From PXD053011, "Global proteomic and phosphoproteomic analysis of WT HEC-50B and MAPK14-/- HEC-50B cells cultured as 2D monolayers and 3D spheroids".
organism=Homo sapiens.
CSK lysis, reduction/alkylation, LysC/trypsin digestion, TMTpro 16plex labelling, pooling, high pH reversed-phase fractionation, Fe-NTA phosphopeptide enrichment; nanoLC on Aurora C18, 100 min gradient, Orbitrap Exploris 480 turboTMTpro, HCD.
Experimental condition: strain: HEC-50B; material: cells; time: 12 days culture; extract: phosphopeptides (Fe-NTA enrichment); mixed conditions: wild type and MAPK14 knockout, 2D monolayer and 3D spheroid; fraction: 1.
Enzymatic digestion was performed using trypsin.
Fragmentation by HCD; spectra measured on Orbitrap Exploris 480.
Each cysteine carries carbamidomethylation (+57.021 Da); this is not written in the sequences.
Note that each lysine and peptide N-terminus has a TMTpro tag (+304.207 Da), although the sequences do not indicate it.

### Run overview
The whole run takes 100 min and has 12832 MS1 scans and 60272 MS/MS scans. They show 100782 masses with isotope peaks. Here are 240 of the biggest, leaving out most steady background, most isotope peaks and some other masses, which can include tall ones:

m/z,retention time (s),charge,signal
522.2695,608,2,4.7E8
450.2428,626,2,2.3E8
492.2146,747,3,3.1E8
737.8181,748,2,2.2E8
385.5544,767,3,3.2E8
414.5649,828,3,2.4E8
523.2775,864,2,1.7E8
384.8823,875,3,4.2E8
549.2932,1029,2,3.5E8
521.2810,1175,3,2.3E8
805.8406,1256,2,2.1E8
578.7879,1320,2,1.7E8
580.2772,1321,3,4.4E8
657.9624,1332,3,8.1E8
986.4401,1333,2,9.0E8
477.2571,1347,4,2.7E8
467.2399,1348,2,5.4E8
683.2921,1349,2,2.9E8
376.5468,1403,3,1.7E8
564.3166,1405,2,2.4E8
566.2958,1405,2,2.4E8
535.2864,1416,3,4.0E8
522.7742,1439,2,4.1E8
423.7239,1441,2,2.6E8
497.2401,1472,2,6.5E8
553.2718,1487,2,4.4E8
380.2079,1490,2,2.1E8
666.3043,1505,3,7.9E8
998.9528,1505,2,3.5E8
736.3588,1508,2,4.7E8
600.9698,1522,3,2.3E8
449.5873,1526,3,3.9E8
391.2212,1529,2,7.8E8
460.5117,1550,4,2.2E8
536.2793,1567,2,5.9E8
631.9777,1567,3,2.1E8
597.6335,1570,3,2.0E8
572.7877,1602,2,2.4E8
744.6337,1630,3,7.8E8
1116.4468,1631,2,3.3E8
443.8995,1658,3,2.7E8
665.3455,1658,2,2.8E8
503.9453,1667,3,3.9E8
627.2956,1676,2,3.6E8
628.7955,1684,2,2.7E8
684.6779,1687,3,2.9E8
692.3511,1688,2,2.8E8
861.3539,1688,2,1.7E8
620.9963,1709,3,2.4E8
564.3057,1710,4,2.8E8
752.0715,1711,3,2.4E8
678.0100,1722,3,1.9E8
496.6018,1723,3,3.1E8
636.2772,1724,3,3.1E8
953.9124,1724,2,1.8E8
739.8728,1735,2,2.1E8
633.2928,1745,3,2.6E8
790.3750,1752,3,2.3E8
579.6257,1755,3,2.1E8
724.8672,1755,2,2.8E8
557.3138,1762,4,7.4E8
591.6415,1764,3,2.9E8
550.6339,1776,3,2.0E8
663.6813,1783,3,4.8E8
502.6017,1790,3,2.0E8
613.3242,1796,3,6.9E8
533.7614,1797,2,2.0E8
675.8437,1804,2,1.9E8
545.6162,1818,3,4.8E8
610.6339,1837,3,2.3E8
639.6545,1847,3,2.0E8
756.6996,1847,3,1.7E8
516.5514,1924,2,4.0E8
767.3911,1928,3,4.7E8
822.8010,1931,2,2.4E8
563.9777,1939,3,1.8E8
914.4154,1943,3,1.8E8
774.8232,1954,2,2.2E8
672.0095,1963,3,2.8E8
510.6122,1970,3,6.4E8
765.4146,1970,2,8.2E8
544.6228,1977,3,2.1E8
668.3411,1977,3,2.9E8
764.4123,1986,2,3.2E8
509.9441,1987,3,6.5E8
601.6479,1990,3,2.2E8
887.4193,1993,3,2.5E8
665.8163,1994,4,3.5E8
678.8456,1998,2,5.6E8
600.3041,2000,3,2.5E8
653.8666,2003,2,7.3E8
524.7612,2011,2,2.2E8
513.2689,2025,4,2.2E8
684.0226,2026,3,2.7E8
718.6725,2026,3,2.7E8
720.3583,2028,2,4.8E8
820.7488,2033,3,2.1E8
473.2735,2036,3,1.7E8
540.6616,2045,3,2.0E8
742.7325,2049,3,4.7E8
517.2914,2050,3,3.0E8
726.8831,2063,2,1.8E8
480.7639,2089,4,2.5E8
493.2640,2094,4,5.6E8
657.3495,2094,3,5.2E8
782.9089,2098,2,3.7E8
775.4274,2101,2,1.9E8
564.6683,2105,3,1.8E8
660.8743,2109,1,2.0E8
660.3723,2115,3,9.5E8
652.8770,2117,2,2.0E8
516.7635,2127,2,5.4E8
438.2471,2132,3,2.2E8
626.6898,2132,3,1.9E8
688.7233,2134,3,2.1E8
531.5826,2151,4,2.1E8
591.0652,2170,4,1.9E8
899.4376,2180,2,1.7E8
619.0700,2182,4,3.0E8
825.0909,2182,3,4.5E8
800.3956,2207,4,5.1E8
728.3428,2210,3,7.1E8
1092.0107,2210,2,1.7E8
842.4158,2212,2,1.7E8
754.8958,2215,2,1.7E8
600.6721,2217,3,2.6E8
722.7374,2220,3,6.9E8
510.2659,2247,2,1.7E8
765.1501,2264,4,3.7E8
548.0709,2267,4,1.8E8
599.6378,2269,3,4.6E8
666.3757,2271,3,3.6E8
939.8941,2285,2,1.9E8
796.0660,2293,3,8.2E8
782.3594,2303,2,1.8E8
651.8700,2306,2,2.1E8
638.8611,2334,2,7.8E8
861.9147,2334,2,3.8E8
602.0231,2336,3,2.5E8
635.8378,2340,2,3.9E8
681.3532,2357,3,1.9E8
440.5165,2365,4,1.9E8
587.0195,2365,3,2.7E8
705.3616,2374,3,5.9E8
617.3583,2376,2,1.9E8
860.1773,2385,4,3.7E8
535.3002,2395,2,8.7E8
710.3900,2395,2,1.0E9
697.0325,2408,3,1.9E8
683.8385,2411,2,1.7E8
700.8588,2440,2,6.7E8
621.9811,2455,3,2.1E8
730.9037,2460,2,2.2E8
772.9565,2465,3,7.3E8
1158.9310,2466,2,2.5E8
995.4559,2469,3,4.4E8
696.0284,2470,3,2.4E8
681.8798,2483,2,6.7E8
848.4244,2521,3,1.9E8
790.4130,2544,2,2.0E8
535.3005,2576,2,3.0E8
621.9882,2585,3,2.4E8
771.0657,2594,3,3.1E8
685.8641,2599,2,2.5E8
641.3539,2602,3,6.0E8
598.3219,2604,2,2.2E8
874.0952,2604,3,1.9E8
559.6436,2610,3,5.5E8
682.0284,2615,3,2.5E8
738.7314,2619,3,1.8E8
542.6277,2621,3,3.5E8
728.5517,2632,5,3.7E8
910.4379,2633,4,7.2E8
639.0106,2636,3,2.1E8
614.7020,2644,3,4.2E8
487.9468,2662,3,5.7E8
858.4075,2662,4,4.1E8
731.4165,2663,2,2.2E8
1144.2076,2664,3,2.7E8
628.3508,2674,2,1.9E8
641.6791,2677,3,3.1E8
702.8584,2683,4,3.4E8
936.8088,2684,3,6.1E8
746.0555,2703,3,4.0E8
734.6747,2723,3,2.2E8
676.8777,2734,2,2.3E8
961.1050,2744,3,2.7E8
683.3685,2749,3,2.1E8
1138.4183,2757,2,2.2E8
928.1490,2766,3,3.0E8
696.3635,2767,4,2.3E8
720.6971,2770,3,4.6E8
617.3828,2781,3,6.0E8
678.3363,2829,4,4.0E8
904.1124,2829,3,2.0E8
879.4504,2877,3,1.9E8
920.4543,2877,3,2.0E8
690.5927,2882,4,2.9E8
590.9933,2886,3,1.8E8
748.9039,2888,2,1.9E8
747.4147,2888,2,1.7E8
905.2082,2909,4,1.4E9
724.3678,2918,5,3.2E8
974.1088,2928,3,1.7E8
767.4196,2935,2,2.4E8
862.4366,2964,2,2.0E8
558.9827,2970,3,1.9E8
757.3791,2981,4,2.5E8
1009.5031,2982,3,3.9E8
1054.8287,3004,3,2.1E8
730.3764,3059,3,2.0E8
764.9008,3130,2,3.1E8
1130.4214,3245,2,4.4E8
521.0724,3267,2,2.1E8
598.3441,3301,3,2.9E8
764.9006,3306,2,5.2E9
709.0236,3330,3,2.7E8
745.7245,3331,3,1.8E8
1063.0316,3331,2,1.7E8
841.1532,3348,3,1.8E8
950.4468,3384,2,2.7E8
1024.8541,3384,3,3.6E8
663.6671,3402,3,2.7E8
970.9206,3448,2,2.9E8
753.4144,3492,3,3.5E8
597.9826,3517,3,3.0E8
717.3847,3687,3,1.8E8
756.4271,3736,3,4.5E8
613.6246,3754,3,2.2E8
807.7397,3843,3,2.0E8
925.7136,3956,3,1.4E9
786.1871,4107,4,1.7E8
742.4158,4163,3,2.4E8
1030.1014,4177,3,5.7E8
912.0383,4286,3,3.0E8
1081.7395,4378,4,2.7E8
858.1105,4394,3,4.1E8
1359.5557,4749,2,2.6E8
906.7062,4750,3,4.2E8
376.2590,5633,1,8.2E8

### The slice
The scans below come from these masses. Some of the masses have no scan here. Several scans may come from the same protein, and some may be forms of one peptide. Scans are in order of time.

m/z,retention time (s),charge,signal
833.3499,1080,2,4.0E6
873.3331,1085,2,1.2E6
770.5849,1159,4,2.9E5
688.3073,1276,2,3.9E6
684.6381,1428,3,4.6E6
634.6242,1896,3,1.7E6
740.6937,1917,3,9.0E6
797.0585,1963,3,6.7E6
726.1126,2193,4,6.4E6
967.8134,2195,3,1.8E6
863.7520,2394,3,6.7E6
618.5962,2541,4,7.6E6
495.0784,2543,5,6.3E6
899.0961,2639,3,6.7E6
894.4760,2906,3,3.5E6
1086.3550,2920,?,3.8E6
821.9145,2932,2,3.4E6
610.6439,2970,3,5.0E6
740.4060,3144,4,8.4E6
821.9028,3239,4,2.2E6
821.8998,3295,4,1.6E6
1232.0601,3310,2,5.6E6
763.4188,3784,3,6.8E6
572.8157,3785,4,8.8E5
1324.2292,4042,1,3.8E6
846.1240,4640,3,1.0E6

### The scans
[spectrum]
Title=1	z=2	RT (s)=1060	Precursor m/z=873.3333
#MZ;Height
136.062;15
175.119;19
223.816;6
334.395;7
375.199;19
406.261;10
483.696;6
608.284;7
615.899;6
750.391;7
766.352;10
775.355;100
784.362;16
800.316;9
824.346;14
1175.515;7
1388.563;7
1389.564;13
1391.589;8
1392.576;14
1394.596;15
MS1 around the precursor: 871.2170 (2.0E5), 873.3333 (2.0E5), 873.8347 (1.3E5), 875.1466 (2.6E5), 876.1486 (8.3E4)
Peak identities: y1 at 175.119; y3 at 375.199; b1 at 406.261; b4 at 750.391; precursor-98^2+ at 824.346
Top hit: TSQEGS(ph)S(ph)DDAER
Est. probability: 75%
Runners-up: TS(ph)QEGSS(ph)DDAER, 5%; TS(ph)QEGS(ph)SDDAER, 5%
From: Transcriptional regulator ATRX (ATRX, P46100)

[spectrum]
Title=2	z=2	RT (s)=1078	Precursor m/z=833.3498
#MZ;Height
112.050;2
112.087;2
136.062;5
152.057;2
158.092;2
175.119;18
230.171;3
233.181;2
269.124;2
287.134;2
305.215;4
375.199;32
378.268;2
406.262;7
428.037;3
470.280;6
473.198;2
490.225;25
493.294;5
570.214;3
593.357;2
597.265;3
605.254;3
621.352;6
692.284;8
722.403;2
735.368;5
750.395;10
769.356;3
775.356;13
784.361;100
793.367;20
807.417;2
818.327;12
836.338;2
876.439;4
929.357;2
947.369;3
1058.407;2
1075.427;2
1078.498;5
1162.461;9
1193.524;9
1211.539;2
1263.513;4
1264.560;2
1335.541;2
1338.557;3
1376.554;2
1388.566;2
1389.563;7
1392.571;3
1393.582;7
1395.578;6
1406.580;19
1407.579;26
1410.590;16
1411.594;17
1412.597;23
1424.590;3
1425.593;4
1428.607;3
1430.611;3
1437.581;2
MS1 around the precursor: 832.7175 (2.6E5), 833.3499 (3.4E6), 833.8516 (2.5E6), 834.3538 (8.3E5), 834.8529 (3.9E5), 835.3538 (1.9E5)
Peak identities: y1 at 175.119; y3 at 375.199; y4 at 490.225; y5 at 605.254; y6 at 692.284; b1 at 406.262; b2 at 493.294; b3 at 621.352; b4 at 750.395; b5 at 807.417; y1-17 at 158.092; y2-17 at 287.134; y4-17 at 473.198; y8-98 at 818.327; y9-98 at 947.369; y10-98 at 1075.427; y11-98 at 1162.461; b6-98 at 876.439; b8-98 at 1078.498; b9-98 at 1193.524; b10-98 at 1264.560; a1 at 378.268; a3 at 593.357; a4 at 722.403; precursor-98^2+ at 784.361; imm. R-17 at 112.087; tag ion at 305.215
Top hit: TSQEGS(ph)SDDAER
Est. probability: 98%
Runners-up: none
From: Transcriptional regulator ATRX (ATRX, P46100)

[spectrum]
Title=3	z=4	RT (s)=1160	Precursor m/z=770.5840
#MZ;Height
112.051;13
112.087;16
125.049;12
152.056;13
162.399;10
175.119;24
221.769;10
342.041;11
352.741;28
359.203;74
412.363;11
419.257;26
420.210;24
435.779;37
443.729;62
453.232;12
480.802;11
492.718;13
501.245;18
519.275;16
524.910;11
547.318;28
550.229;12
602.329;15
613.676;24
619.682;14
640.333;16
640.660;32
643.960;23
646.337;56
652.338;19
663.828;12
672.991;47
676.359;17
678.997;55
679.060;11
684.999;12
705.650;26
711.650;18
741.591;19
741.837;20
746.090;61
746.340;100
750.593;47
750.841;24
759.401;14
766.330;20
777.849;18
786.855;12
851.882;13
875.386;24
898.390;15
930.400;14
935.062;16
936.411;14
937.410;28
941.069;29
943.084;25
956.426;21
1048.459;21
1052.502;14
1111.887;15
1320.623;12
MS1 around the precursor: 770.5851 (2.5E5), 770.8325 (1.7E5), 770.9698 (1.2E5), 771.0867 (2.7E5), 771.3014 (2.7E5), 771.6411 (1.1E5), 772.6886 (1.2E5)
Peak identities: y1 at 175.119; y3 at 359.203; y8^2+ at 492.718; y9^2+ at 550.229; b1 at 419.257; b2 at 547.318; b3 at 676.359; b16^2+ at 1048.459; y8-98^2+ at 443.729; y9-98^2+ at 501.245; precursor-98^4+ at 746.090; precursor-17^4+ at 766.330; imm. R-17 at 112.087; precursor-98^4+ iso1 at 746.340
Top hit: NQESSSDEQTPSRDDDSQSRS(ph)PSR
Est. probability: 75%
Runners-up: NQESSSDEQTPSRDDDSQS(ph)RSPSR, 10%
From: NK-tumor recognition protein (NKTR, P30414)

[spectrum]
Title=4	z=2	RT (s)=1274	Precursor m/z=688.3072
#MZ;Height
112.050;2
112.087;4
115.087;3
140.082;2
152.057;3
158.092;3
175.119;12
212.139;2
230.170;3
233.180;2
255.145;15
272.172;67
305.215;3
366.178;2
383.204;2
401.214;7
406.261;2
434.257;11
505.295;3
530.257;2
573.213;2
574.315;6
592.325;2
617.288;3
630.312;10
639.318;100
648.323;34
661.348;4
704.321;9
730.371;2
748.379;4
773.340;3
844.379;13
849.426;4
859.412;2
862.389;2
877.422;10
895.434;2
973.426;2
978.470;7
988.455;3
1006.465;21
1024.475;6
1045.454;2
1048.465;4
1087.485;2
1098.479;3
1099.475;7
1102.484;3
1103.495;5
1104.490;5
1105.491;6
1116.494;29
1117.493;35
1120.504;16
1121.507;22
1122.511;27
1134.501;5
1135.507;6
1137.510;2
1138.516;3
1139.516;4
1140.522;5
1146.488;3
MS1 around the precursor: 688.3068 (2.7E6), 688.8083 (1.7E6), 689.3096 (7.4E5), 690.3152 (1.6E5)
Peak identities: y1 at 175.119; y2 at 272.172; y3 at 401.214; y4 at 530.257; y5 at 617.288; y6 at 704.321; b1 at 434.257; b2 at 505.295; y1-17 at 158.092; y2-17 at 255.145; y3-18 at 383.204; y7-98 at 773.340; y8-98 at 844.379; b3-98 at 574.315; b4-98 at 661.348; b5-98 at 748.379; b6-98 at 877.422; b7-98 at 1006.465; a1 at 406.261; precursor-98^2+ at 639.318; imm. R-17 at 112.087; tag ion at 305.215
Top hit: EAS(ph)SSEEPR
Est. probability: 85%
Runners-up: EASS(ph)SEEPR, 15%
From: NK-tumor recognition protein (NKTR, P30414)

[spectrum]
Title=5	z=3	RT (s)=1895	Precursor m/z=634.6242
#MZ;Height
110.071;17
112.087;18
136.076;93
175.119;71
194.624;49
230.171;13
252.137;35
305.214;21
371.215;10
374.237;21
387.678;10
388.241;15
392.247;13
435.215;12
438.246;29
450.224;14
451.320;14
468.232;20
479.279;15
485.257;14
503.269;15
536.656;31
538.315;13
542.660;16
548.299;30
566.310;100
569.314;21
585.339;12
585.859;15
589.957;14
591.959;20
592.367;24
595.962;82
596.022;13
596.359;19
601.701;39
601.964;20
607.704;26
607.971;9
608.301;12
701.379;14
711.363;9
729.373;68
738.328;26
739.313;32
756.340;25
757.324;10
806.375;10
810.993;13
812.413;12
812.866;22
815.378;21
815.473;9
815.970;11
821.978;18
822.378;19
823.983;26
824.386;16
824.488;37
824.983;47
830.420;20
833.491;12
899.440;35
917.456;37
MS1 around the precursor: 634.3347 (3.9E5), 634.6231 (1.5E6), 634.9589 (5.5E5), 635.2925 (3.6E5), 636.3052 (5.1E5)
Peak identities: y1 at 175.119; y3 at 388.241; y3^2+ at 194.624; y4 at 503.269; y4^2+ at 252.137; b1 at 392.247; b2 at 479.279; b3 at 566.310; b4 at 729.373; b5 at 830.420; b6 at 917.456; y3-17 at 371.215; y4-18 at 485.257; y7-98^2+ at 387.678; b3-18 at 548.299; b4-18 at 711.363; b5-18 at 812.413; b6-18 at 899.440; a3 at 538.315; a4 at 701.379; precursor-98^3+ at 601.964; imm. R-17 at 112.087; imm. Y at 136.076; tag ion at 305.214
Top hit: SSSYTSIS(ph)SDDGRR
Est. probability: 55%
Runners-up: SSSYTSISS(ph)DDGRR, 40%
From: NK-tumor recognition protein (NKTR, P30414)

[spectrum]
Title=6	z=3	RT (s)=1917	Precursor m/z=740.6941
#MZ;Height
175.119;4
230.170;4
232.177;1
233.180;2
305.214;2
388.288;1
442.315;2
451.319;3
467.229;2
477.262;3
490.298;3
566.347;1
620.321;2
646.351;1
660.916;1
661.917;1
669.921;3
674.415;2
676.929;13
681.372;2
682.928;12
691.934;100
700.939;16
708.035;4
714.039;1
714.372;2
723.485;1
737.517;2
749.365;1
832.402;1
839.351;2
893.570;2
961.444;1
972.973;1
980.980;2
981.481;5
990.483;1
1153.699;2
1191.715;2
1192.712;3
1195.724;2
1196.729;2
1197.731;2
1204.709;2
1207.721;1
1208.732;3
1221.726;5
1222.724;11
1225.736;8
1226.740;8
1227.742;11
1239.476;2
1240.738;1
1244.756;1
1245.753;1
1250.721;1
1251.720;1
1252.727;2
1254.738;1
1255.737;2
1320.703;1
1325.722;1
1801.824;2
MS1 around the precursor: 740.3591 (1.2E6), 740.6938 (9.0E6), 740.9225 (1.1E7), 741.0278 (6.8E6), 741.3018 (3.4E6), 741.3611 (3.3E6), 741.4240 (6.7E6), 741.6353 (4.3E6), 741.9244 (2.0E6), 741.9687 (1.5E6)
Peak identities: y1 at 451.319; y2^2+ at 442.315; b2 at 477.262; b5 at 839.351; y5-98 at 1196.729; b9-98 at 1239.476; precursor-98^3+ at 708.035; tag ion at 305.214
Top hit: GDSCDSS(ph)EDKK
Est. probability: 45%
Runners-up: GDSCDS(ph)SEDKK, 40%
From: Transcriptional regulator ATRX (ATRX, P46100)

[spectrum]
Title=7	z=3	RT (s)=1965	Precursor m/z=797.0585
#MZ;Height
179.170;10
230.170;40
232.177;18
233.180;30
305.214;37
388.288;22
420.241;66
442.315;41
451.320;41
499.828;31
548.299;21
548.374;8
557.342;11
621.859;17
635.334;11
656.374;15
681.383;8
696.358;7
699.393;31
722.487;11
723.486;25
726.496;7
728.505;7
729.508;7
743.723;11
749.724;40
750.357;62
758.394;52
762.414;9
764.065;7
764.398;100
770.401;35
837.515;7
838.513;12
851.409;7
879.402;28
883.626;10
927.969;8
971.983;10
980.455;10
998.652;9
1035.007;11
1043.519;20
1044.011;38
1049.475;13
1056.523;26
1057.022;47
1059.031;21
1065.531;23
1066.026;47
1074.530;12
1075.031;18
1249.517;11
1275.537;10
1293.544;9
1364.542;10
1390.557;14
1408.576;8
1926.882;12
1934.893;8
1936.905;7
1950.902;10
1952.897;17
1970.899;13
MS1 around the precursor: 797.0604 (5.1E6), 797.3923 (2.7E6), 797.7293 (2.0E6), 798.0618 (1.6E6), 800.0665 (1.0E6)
Peak identities: y1 at 451.320; y2 at 883.626; y2^2+ at 442.315; y3 at 998.652; y3^2+ at 499.828; y4^2+ at 557.342; y5^2+ at 621.859; b1 at 420.241; b2 at 548.299; b3 at 635.334; b4 at 750.357; b5 at 879.402; b6 at 980.455; y6-98^2+ at 656.374; y6-18^2+ at 696.358; y11-17 at 1952.897; b7-98 at 1049.475; b9-98 at 1293.544; b10-98 at 1408.576; a5 at 851.409; precursor-98^3+ at 764.398; tag ion at 305.214
Top hit: DQSDETS(ph)EDDKK
Est. probability: 99%
Runners-up: none
From: Transcriptional regulator ATRX (ATRX, P46100)

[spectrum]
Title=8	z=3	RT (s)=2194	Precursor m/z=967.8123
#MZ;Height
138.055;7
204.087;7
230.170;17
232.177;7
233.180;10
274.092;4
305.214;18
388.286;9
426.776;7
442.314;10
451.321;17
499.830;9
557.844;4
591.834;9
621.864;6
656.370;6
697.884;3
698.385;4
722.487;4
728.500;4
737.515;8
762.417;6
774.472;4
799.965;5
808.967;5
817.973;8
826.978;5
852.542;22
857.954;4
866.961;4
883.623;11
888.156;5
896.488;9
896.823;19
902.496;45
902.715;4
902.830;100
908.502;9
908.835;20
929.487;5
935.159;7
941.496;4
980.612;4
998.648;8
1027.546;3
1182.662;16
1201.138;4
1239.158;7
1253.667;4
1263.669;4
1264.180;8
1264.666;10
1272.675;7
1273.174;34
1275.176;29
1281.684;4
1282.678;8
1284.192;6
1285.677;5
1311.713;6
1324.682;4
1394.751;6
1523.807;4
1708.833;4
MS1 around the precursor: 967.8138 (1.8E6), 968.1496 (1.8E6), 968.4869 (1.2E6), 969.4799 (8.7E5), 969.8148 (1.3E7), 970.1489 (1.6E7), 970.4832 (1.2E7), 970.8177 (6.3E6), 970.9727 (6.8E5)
Against scan 7, the neutral mass is about 512.26 Da heavier. The peaks in common include scan 7's y1, y2, y2^2+, y3, y3^2+ and y5^2+.
Peak identities: y1 at 451.321; y2 at 883.623; y2^2+ at 442.314; y3 at 998.648; y3^2+ at 499.830; y5^2+ at 621.864; b1 at 737.515; b2 at 852.542; b2^2+ at 426.776; b3 at 980.612; b5 at 1182.662; b5^2+ at 591.834; b6 at 1311.713; y6-98^2+ at 656.370; b7-98 at 1394.751; b7-98^2+ at 697.884; precursor-98^3+ at 935.159; tag ion at 305.214; b7-98^2+ iso1 at 698.385
Top hit: KDQSDET(ph)S(ph)EDDKK
Est. probability: 99%
Runners-up: none
From: Transcriptional regulator ATRX (ATRX, P46100)

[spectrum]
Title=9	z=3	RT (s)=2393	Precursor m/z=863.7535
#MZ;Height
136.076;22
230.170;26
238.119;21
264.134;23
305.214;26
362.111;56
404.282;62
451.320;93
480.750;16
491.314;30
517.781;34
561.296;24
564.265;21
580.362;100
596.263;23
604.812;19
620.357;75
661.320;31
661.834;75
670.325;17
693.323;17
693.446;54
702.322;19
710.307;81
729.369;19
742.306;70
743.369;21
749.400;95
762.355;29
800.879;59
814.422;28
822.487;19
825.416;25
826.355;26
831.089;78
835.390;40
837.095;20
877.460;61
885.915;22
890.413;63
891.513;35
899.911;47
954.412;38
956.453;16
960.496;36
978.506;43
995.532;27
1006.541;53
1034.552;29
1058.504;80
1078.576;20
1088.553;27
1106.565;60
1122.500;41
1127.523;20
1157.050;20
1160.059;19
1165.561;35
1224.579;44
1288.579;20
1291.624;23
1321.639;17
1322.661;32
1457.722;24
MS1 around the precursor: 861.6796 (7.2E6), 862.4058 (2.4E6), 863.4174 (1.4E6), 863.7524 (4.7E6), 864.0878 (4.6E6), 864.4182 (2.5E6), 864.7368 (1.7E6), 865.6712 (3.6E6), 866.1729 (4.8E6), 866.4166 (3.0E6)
Peak identities: y1 at 451.320; y2 at 580.362; y3 at 693.446; y4 at 822.487; y15^3+ at 710.307; b6 at 1034.552; b6^2+ at 517.781; b7^2+ at 561.296; b8^2+ at 604.812; b9 at 1322.661; b9^2+ at 661.834; b10^2+ at 743.369; b11^2+ at 800.879; y5-98 at 891.513; y6-98 at 1006.541; b12-98^2+ at 835.390; b13-98^2+ at 899.911; b14-98^2+ at 956.453; precursor-98^3+ at 831.089; imm. Y at 136.076; tag ion at 305.214
Top hit: RQTQSESSNYDS(ph)ELEK
Est. probability: 99%
Runners-up: none
From: Transcriptional regulator ATRX (ATRX, P46100)

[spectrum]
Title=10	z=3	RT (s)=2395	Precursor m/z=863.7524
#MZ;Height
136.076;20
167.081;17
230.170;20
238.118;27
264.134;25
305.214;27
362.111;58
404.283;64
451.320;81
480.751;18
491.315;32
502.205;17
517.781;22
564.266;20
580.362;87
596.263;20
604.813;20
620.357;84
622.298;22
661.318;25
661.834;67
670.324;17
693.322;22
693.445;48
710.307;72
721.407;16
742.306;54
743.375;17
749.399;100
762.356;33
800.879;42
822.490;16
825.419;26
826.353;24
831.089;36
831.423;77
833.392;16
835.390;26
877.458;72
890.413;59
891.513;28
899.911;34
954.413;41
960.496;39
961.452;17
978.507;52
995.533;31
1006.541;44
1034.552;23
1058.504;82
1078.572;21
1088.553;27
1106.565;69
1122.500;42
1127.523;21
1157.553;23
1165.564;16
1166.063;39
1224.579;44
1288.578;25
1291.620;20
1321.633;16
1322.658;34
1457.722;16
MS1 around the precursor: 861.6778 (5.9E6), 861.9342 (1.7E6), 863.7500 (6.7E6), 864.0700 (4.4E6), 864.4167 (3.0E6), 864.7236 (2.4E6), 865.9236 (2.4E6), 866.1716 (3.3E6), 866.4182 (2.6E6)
The same precursor as scan 9 and at about the same time. The peaks in common include scan 9's b8^2+, b9, b9^2+, b11^2+, y1, y2, y3 and y4.
Peak identities: y1 at 451.320; y2 at 580.362; y3 at 693.445; y4 at 822.490; b6 at 1034.552; b6^2+ at 517.781; b8^2+ at 604.813; b9 at 1322.658; b9^2+ at 661.834; b11^2+ at 800.879; y5-98 at 891.513; y6-98 at 1006.541; b12-98^2+ at 835.390; b13-98^2+ at 899.911; precursor-98^3+ at 831.089; imm. Y at 136.076; tag ion at 305.214; precursor-98^3+ iso1 at 831.423
Top hit: RQTQSESSNYDS(ph)ELEK
Est. probability: 99%
Runners-up: none
From: Transcriptional regulator ATRX (ATRX, P46100)

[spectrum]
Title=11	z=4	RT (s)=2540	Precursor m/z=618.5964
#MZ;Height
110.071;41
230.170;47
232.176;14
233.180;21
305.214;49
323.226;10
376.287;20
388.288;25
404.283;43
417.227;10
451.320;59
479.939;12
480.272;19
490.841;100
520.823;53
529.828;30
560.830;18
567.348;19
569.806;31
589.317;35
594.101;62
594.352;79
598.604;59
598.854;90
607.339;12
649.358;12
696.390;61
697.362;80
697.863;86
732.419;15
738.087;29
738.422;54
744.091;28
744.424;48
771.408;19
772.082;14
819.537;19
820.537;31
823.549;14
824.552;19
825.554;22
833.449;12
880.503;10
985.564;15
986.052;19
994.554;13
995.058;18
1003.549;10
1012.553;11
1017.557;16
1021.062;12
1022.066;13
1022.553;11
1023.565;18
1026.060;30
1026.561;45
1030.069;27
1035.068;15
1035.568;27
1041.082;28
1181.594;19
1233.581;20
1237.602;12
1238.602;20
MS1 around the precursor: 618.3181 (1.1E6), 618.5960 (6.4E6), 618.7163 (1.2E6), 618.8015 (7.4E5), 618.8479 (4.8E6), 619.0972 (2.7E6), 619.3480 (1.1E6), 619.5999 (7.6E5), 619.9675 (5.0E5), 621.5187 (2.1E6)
Peak identities: y1 at 451.320; y3^2+ at 490.841; b1 at 404.283; b2 at 567.348; b3 at 696.390; b4 at 833.449; b4^2+ at 417.227; b7^2+ at 589.317; y11-98^2+ at 985.564; b9-98^2+ at 697.362; a1 at 376.287; precursor-98^4+ at 594.101; imm. H at 110.071; tag ion at 305.214; precursor-98^4+ iso1 at 594.352; b9-98^2+ iso1 at 697.863
Top hit: VYEHTSRFS(ph)PKK
Est. probability: 95%
Runners-up: none
From: Transcriptional regulator ATRX (ATRX, P46100)

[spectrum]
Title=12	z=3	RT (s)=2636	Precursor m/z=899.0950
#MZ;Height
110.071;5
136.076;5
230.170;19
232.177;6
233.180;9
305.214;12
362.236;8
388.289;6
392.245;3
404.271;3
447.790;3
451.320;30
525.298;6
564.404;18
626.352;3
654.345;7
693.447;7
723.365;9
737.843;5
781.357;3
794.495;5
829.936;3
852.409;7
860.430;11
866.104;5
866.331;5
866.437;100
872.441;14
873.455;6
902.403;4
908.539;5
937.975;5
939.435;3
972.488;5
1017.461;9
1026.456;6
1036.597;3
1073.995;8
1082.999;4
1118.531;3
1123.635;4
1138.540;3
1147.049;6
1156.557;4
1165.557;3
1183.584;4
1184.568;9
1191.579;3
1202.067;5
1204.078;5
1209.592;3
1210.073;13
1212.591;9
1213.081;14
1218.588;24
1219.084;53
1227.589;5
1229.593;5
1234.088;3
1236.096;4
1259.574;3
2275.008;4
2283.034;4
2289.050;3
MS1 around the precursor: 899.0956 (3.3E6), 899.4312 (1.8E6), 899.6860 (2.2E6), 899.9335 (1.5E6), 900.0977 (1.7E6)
Peak identities: y1 at 451.320; y2 at 564.404; y3 at 693.447; y4 at 794.495; y5 at 908.539; y6 at 1036.597; y7 at 1123.635; y11^2+ at 829.936; y12^2+ at 873.455; y13^2+ at 937.975; b1 at 362.236; b2 at 525.298; b3 at 654.345; y14-98^2+ at 972.488; y16-98^2+ at 1118.531; b4-98 at 723.365; b5-98 at 852.409; b6-98 at 939.435; b10-98^2+ at 737.843; b11-98^2+ at 781.357; b13-98^2+ at 902.403; b15-98^2+ at 1017.461; b16-98^2+ at 1073.995; a3 at 626.352; precursor-98^3+ at 866.437; imm. Y at 136.076; tag ion at 305.214
Top hit: GYES(ph)ESSRYESQNTELK
Est. probability: 99%
Runners-up: none
From: Zinc finger protein 768 (ZNF768, Q9H5H4)

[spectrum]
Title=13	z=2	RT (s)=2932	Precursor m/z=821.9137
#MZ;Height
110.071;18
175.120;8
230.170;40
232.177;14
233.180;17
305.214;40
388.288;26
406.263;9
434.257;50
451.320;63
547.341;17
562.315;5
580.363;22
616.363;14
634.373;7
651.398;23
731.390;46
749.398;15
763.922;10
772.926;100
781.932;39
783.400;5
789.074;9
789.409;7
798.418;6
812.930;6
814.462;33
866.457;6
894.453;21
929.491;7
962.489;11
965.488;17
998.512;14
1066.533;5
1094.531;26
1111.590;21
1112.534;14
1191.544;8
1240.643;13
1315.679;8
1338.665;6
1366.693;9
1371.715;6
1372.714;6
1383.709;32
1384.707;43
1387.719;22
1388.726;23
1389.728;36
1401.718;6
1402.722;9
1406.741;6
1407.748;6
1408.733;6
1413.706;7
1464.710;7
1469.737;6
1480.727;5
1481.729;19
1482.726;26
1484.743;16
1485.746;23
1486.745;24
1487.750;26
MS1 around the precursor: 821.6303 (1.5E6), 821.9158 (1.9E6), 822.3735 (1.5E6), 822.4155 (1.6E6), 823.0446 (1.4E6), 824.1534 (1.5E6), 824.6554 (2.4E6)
Peak identities: y1 at 451.320; y2 at 580.363; y3 at 651.398; y4 at 814.462; y5 at 929.491; b1 at 434.257; b2 at 547.341; y3-17 at 634.373; y6-98 at 998.512; y7-98 at 1111.590; b3-98 at 616.363; b4-98 at 731.390; b5-98 at 894.453; b6-98 at 965.488; b7-98 at 1094.531; a1 at 406.263; precursor-98^2+ at 772.926; tag ion at 305.214
Top hit: ELS(ph)DYAEK
Est. probability: 99%
Runners-up: none
From: Transcriptional regulator ATRX (ATRX, P46100)

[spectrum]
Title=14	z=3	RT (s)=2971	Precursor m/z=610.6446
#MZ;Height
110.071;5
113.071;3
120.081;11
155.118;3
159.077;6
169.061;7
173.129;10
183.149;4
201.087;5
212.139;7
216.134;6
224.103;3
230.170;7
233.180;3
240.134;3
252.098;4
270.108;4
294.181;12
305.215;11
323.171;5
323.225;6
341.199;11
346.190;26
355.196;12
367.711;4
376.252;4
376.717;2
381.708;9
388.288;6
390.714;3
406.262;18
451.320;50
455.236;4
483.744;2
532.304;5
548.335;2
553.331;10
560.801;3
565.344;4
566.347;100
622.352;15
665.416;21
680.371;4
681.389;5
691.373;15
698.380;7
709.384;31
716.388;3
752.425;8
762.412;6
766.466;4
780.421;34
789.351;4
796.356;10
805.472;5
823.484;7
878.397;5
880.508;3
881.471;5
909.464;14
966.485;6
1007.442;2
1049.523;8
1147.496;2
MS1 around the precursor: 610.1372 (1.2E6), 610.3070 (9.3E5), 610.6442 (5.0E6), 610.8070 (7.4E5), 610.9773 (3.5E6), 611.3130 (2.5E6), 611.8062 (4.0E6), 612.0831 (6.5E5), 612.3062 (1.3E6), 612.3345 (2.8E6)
Peak identities: y1 at 451.320; y2 at 566.347; y3 at 665.416; y4 at 766.466; y5 at 823.484; b1 at 406.262; b2 at 553.331; b5 at 878.397; b6 at 1007.442; y2-18 at 548.335; y5-18 at 805.472; b3-98 at 622.352; b4-98 at 709.384; b4-18 at 789.351; b5-98 at 780.421; b6-98 at 909.464; b7-98 at 966.485; b8-18 at 1147.496; int(SA) at 159.077; int(AE) at 201.087; imm. F at 120.081; tag ion at 305.215
Top hit: TFS(ph)SAEGTVDK
Est. probability: 80%
Runners-up: TFSS(ph)AEGTVDK, 20%
From: Transcriptional regulator ATRX (ATRX, P46100)

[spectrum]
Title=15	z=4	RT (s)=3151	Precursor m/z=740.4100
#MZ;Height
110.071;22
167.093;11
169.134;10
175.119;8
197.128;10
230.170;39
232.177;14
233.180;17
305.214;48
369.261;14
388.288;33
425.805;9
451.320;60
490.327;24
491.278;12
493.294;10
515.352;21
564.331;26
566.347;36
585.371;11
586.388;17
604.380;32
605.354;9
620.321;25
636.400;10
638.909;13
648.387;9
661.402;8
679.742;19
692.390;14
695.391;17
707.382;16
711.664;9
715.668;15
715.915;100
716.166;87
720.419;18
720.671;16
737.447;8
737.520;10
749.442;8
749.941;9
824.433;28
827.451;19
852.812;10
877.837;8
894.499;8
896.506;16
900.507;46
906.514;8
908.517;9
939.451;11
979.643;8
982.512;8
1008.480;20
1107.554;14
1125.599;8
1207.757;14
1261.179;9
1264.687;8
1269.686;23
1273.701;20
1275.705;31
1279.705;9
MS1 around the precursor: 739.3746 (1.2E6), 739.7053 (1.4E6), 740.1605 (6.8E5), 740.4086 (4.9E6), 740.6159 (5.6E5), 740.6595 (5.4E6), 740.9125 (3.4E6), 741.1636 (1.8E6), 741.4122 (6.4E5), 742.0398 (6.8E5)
Peak identities: y1 at 451.320; y2 at 566.347; y3 at 695.391; y4 at 824.433; y5 at 939.451; b1 at 737.520; b1^2+ at 369.261; b2^2+ at 425.805; b3 at 979.643; b3^2+ at 490.327; b5 at 1207.757; b5^2+ at 604.380; b6^2+ at 661.402; b7^3+ at 585.371; y6-98 at 1008.480; y7-98 at 1107.554; y9-98^2+ at 827.451; precursor-98^4+ at 715.915; tag ion at 305.214; precursor-98^4+ iso1 at 716.166
Top hit: KIEIDNKVS(ph)DEEDK
Est. probability: 99%
Runners-up: none
From: Centromere protein C (CENPC, Q03188)

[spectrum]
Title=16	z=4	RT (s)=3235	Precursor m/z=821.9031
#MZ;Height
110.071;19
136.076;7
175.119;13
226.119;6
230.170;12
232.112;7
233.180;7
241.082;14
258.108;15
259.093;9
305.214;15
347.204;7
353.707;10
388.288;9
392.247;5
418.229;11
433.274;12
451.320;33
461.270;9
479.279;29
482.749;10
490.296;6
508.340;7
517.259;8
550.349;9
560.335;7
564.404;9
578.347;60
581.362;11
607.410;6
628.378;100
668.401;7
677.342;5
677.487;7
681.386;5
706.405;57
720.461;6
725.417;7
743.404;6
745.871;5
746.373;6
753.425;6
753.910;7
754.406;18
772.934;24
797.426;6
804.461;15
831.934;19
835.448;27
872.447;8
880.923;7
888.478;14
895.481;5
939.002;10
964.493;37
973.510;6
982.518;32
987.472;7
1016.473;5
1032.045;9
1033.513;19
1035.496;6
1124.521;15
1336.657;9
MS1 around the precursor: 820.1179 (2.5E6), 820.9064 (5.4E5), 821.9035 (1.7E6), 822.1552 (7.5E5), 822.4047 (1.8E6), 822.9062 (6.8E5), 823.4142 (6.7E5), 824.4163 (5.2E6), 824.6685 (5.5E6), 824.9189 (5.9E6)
Peak identities: y1 at 175.119; y3 at 347.204; y6 at 628.378; y7 at 743.404; y8 at 872.447; y9 at 987.472; y11^2+ at 753.910; y12^2+ at 797.426; y13^2+ at 880.923; b1 at 392.247; b2 at 479.279; b3 at 578.347; b4 at 706.405; b5 at 835.448; b6 at 964.493; b7 at 1124.521; y13-98^2+ at 831.934; y14-98^2+ at 888.478; y15-98^2+ at 939.002; y16-98^2+ at 982.518; y17-98^2+ at 1032.045; b2-18 at 461.270; b3-18 at 560.335; a3 at 550.349; int(EE-18) at 241.082; int(QE) at 258.108; int(EE) at 259.093; tag ion at 305.214
Top hit: SSVQEECVSTIS(ph)SSKDEDPLAATR
Est. probability: 80%
Runners-up: SSVQEECVSTISS(ph)SKDEDPLAATR, 15%
From: tRNA methyltransferase 10 homolog C (TRMT10C, Q7L0Y3)

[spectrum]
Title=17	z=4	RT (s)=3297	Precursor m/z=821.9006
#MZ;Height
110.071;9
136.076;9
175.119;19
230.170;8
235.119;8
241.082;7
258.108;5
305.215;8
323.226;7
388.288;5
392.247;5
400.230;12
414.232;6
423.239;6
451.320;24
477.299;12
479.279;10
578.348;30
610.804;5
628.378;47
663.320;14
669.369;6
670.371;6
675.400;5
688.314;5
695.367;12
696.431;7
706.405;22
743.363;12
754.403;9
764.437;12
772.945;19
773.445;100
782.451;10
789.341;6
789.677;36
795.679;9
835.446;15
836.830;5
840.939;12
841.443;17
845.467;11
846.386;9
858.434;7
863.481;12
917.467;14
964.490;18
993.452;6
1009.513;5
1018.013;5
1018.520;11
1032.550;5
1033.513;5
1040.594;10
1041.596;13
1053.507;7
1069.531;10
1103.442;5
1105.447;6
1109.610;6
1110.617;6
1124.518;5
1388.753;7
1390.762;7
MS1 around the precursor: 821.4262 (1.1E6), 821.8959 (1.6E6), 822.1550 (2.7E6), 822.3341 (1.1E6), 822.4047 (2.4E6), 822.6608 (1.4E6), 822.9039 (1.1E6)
Peak identities: y1 at 175.119; y6 at 628.378; y13^2+ at 840.939; b1 at 392.247; b2 at 479.279; b3 at 578.348; b4 at 706.405; b5 at 835.446; b6 at 964.490; b7 at 1124.518; y4-18 at 400.230; tag ion at 305.215; y13^2+ iso1 at 841.443
Top hit: SSVQEECVS(ph)TISSSKDEDPLAATR
Est. probability: 55%
Runners-up: SSVQEECVST(ph)ISSSKDEDPLAATR, 25%
From: tRNA methyltransferase 10 homolog C (TRMT10C, Q7L0Y3), if the peptide is right

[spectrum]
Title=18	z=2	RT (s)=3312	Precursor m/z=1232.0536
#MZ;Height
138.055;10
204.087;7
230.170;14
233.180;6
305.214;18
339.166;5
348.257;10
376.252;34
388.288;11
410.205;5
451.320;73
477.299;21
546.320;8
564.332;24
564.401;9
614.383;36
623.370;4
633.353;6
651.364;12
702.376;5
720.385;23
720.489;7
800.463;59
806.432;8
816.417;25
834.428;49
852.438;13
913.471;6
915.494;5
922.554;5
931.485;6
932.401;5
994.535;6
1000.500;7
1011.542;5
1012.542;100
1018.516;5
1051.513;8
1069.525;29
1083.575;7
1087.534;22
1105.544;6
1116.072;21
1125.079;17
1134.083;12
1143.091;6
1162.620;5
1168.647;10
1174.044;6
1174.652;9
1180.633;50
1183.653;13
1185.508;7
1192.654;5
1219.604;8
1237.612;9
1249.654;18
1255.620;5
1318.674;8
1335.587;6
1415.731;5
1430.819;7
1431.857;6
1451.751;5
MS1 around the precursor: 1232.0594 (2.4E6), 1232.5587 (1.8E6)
Peak identities: y1 at 451.320; y2 at 614.383; y3 at 800.463; y4 at 915.494; y5 at 1012.542; y6 at 1083.575; y7 at 1180.633; b1 at 376.252; b2 at 477.299; b3 at 564.332; b4 at 651.364; b6 at 852.438; y5-18 at 994.535; y7-18 at 1162.620; y8-98 at 1249.654; b3-18 at 546.320; b4-18 at 633.353; b5-18 at 720.385; b6-18 at 834.428; b7-18 at 931.485; b8-98 at 1018.516; b9-98 at 1185.508; a1 at 348.257; a4 at 623.370; tag ion at 305.214
Top hit: ATSSSNPS(ph)S(ph)PAPDWYK
Est. probability: 60%
Runners-up: ATSSS(ph)NPSS(ph)PAPDWYK, 25%
From: Transcriptional regulator ATRX (ATRX, P46100)

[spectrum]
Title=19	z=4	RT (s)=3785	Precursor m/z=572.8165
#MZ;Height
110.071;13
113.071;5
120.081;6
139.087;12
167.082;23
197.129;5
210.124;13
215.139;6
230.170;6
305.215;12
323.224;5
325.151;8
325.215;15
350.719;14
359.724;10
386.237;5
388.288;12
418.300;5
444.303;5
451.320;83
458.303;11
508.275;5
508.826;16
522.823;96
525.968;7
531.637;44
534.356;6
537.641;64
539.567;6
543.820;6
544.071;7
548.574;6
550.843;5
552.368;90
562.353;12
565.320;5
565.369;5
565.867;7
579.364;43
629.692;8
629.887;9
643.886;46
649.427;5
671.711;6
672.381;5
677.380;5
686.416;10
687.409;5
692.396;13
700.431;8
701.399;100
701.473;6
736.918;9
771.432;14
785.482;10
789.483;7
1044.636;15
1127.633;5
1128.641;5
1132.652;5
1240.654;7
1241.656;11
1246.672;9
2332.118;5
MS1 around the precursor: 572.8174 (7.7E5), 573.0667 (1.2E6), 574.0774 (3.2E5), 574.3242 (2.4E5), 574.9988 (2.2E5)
Peak identities: y1 at 451.320; y2 at 552.368; y3 at 649.427; y3^2+ at 325.215; b1 at 418.300; b5^2+ at 458.303; b6 at 1044.636; b6^2+ at 522.823; b7^2+ at 579.364; b8^2+ at 643.886; b9^2+ at 701.399; b10^2+ at 736.918; y2-18 at 534.356; y4-98^2+ at 359.724; y5-98 at 789.483; b3-17 at 686.416; b4-17 at 785.482; b9-18^2+ at 692.396; b11-98^2+ at 771.432; tag ion at 305.215
Top hit: LREVIEIEDAS(ph)PTK
Est. probability: 99%
Runners-up: none
From: Transcriptional regulator ATRX (ATRX, P46100)

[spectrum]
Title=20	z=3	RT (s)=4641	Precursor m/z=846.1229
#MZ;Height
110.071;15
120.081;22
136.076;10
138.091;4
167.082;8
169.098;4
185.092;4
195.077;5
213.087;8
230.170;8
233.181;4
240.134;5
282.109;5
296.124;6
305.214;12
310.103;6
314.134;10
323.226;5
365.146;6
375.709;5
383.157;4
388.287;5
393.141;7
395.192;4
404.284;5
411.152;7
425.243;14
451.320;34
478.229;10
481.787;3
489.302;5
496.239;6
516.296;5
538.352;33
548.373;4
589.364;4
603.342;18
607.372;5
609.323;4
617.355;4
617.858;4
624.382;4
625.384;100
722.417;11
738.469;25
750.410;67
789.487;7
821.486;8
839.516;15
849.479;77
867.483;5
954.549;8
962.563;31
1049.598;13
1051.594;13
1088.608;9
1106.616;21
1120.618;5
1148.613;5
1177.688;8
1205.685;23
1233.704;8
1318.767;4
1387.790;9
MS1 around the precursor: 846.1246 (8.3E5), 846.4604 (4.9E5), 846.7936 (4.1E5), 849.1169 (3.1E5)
Peak identities: y1 at 451.320; y2 at 538.352; y3 at 625.384; y4 at 738.469; y5 at 839.516; y6 at 954.549; y7 at 1051.594; b2 at 489.302; b4 at 603.342; b5 at 750.410; b6 at 849.479; b7 at 962.563; b8 at 1049.598; b9 at 1106.616; b10 at 1205.685; b11 at 1318.767; y3-18 at 607.372; y8-98 at 1120.618; y9-98 at 1233.704; y9-98^2+ at 617.355; b9-18 at 1088.608; b12-98 at 1387.790; a5 at 722.417; a6 at 821.486; a10 at 1177.688; int(PD-28) at 185.092; int(PD) at 213.087; int(PDT-18) at 296.124; int(PDT) at 314.134; imm. F at 120.081; tag ion at 305.214; y9-98^2+ iso1 at 617.858
Top hit: PSGGFVISGVLS(ph)PDTISSK
Est. probability: 99%
Runners-up: none
From: Centromere protein C (CENPC, Q03188)

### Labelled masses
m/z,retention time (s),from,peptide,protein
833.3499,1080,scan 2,TSQEGS(ph)SDDAER,ATRX
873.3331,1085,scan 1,TSQEGS(ph)S(ph)DDAER (site uncertain),ATRX
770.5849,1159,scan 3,NQESSSDEQTPSRDDDSQSRS(ph)PSR (site uncertain),NKTR
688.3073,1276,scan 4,EAS(ph)SSEEPR (site uncertain),NKTR
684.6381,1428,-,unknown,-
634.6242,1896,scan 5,SSSYTSIS(ph)SDDGRR (site uncertain),NKTR
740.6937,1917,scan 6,GDSCDSS(ph)EDKK (site uncertain),ATRX
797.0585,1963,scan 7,DQSDETS(ph)EDDKK,ATRX
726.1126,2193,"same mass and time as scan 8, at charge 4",KDQSDET(ph)S(ph)EDDKK,ATRX
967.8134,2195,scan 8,KDQSDET(ph)S(ph)EDDKK,ATRX
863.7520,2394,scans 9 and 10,RQTQSESSNYDS(ph)ELEK,ATRX
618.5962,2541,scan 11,VYEHTSRFS(ph)PKK,ATRX
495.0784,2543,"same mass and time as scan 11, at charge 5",VYEHTSRFS(ph)PKK,ATRX
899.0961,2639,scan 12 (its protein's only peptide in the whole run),GYES(ph)ESSRYESQNTELK,ZNF768 (rests on one peptide)
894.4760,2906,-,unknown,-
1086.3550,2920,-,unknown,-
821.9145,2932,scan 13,ELS(ph)DYAEK,ATRX
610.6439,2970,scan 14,TFS(ph)SAEGTVDK (site uncertain),ATRX
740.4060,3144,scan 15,KIEIDNKVS(ph)DEEDK,CENPC
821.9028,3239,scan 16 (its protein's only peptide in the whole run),SSVQEECVSTIS(ph)SSKDEDPLAATR (site uncertain),TRMT10C (rests on one peptide)
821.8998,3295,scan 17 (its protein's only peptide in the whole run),SSVQEECVS(ph)TISSSKDEDPLAATR (uncertain),"TRMT10C, if the peptide is right (rests on one peptide)"
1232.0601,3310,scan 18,ATSSSNPS(ph)S(ph)PAPDWYK (site uncertain),ATRX
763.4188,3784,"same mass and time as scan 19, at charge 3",LREVIEIEDAS(ph)PTK,ATRX
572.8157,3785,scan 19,LREVIEIEDAS(ph)PTK,ATRX
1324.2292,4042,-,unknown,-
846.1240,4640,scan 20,PSGGFVISGVLS(ph)PDTISSK,CENPC

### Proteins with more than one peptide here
- Scans 1, 2, 6, 7, 8, 9, 10, 11, 13, 14, 18 and 19: 10 peptides of Transcriptional regulator ATRX (ATRX, P46100). These scans cover residues 308-319, 808-823, 870-881, 887-897, 971-983, 1059-1066, 1071-1081, 1517-1530 and 1988-2003 of its 2492 residues.
- Scans 3, 4 and 5: 3 peptides of NK-tumor recognition protein (NKTR, P30414). These scans cover residues 241-249, 741-754 and 1293-1316 of its 1462 residues.
- Scans 15 and 20: 2 peptides of Centromere protein C (CENPC, Q03188). These scans cover residues 217-230 and 762-780 of its 943 residues.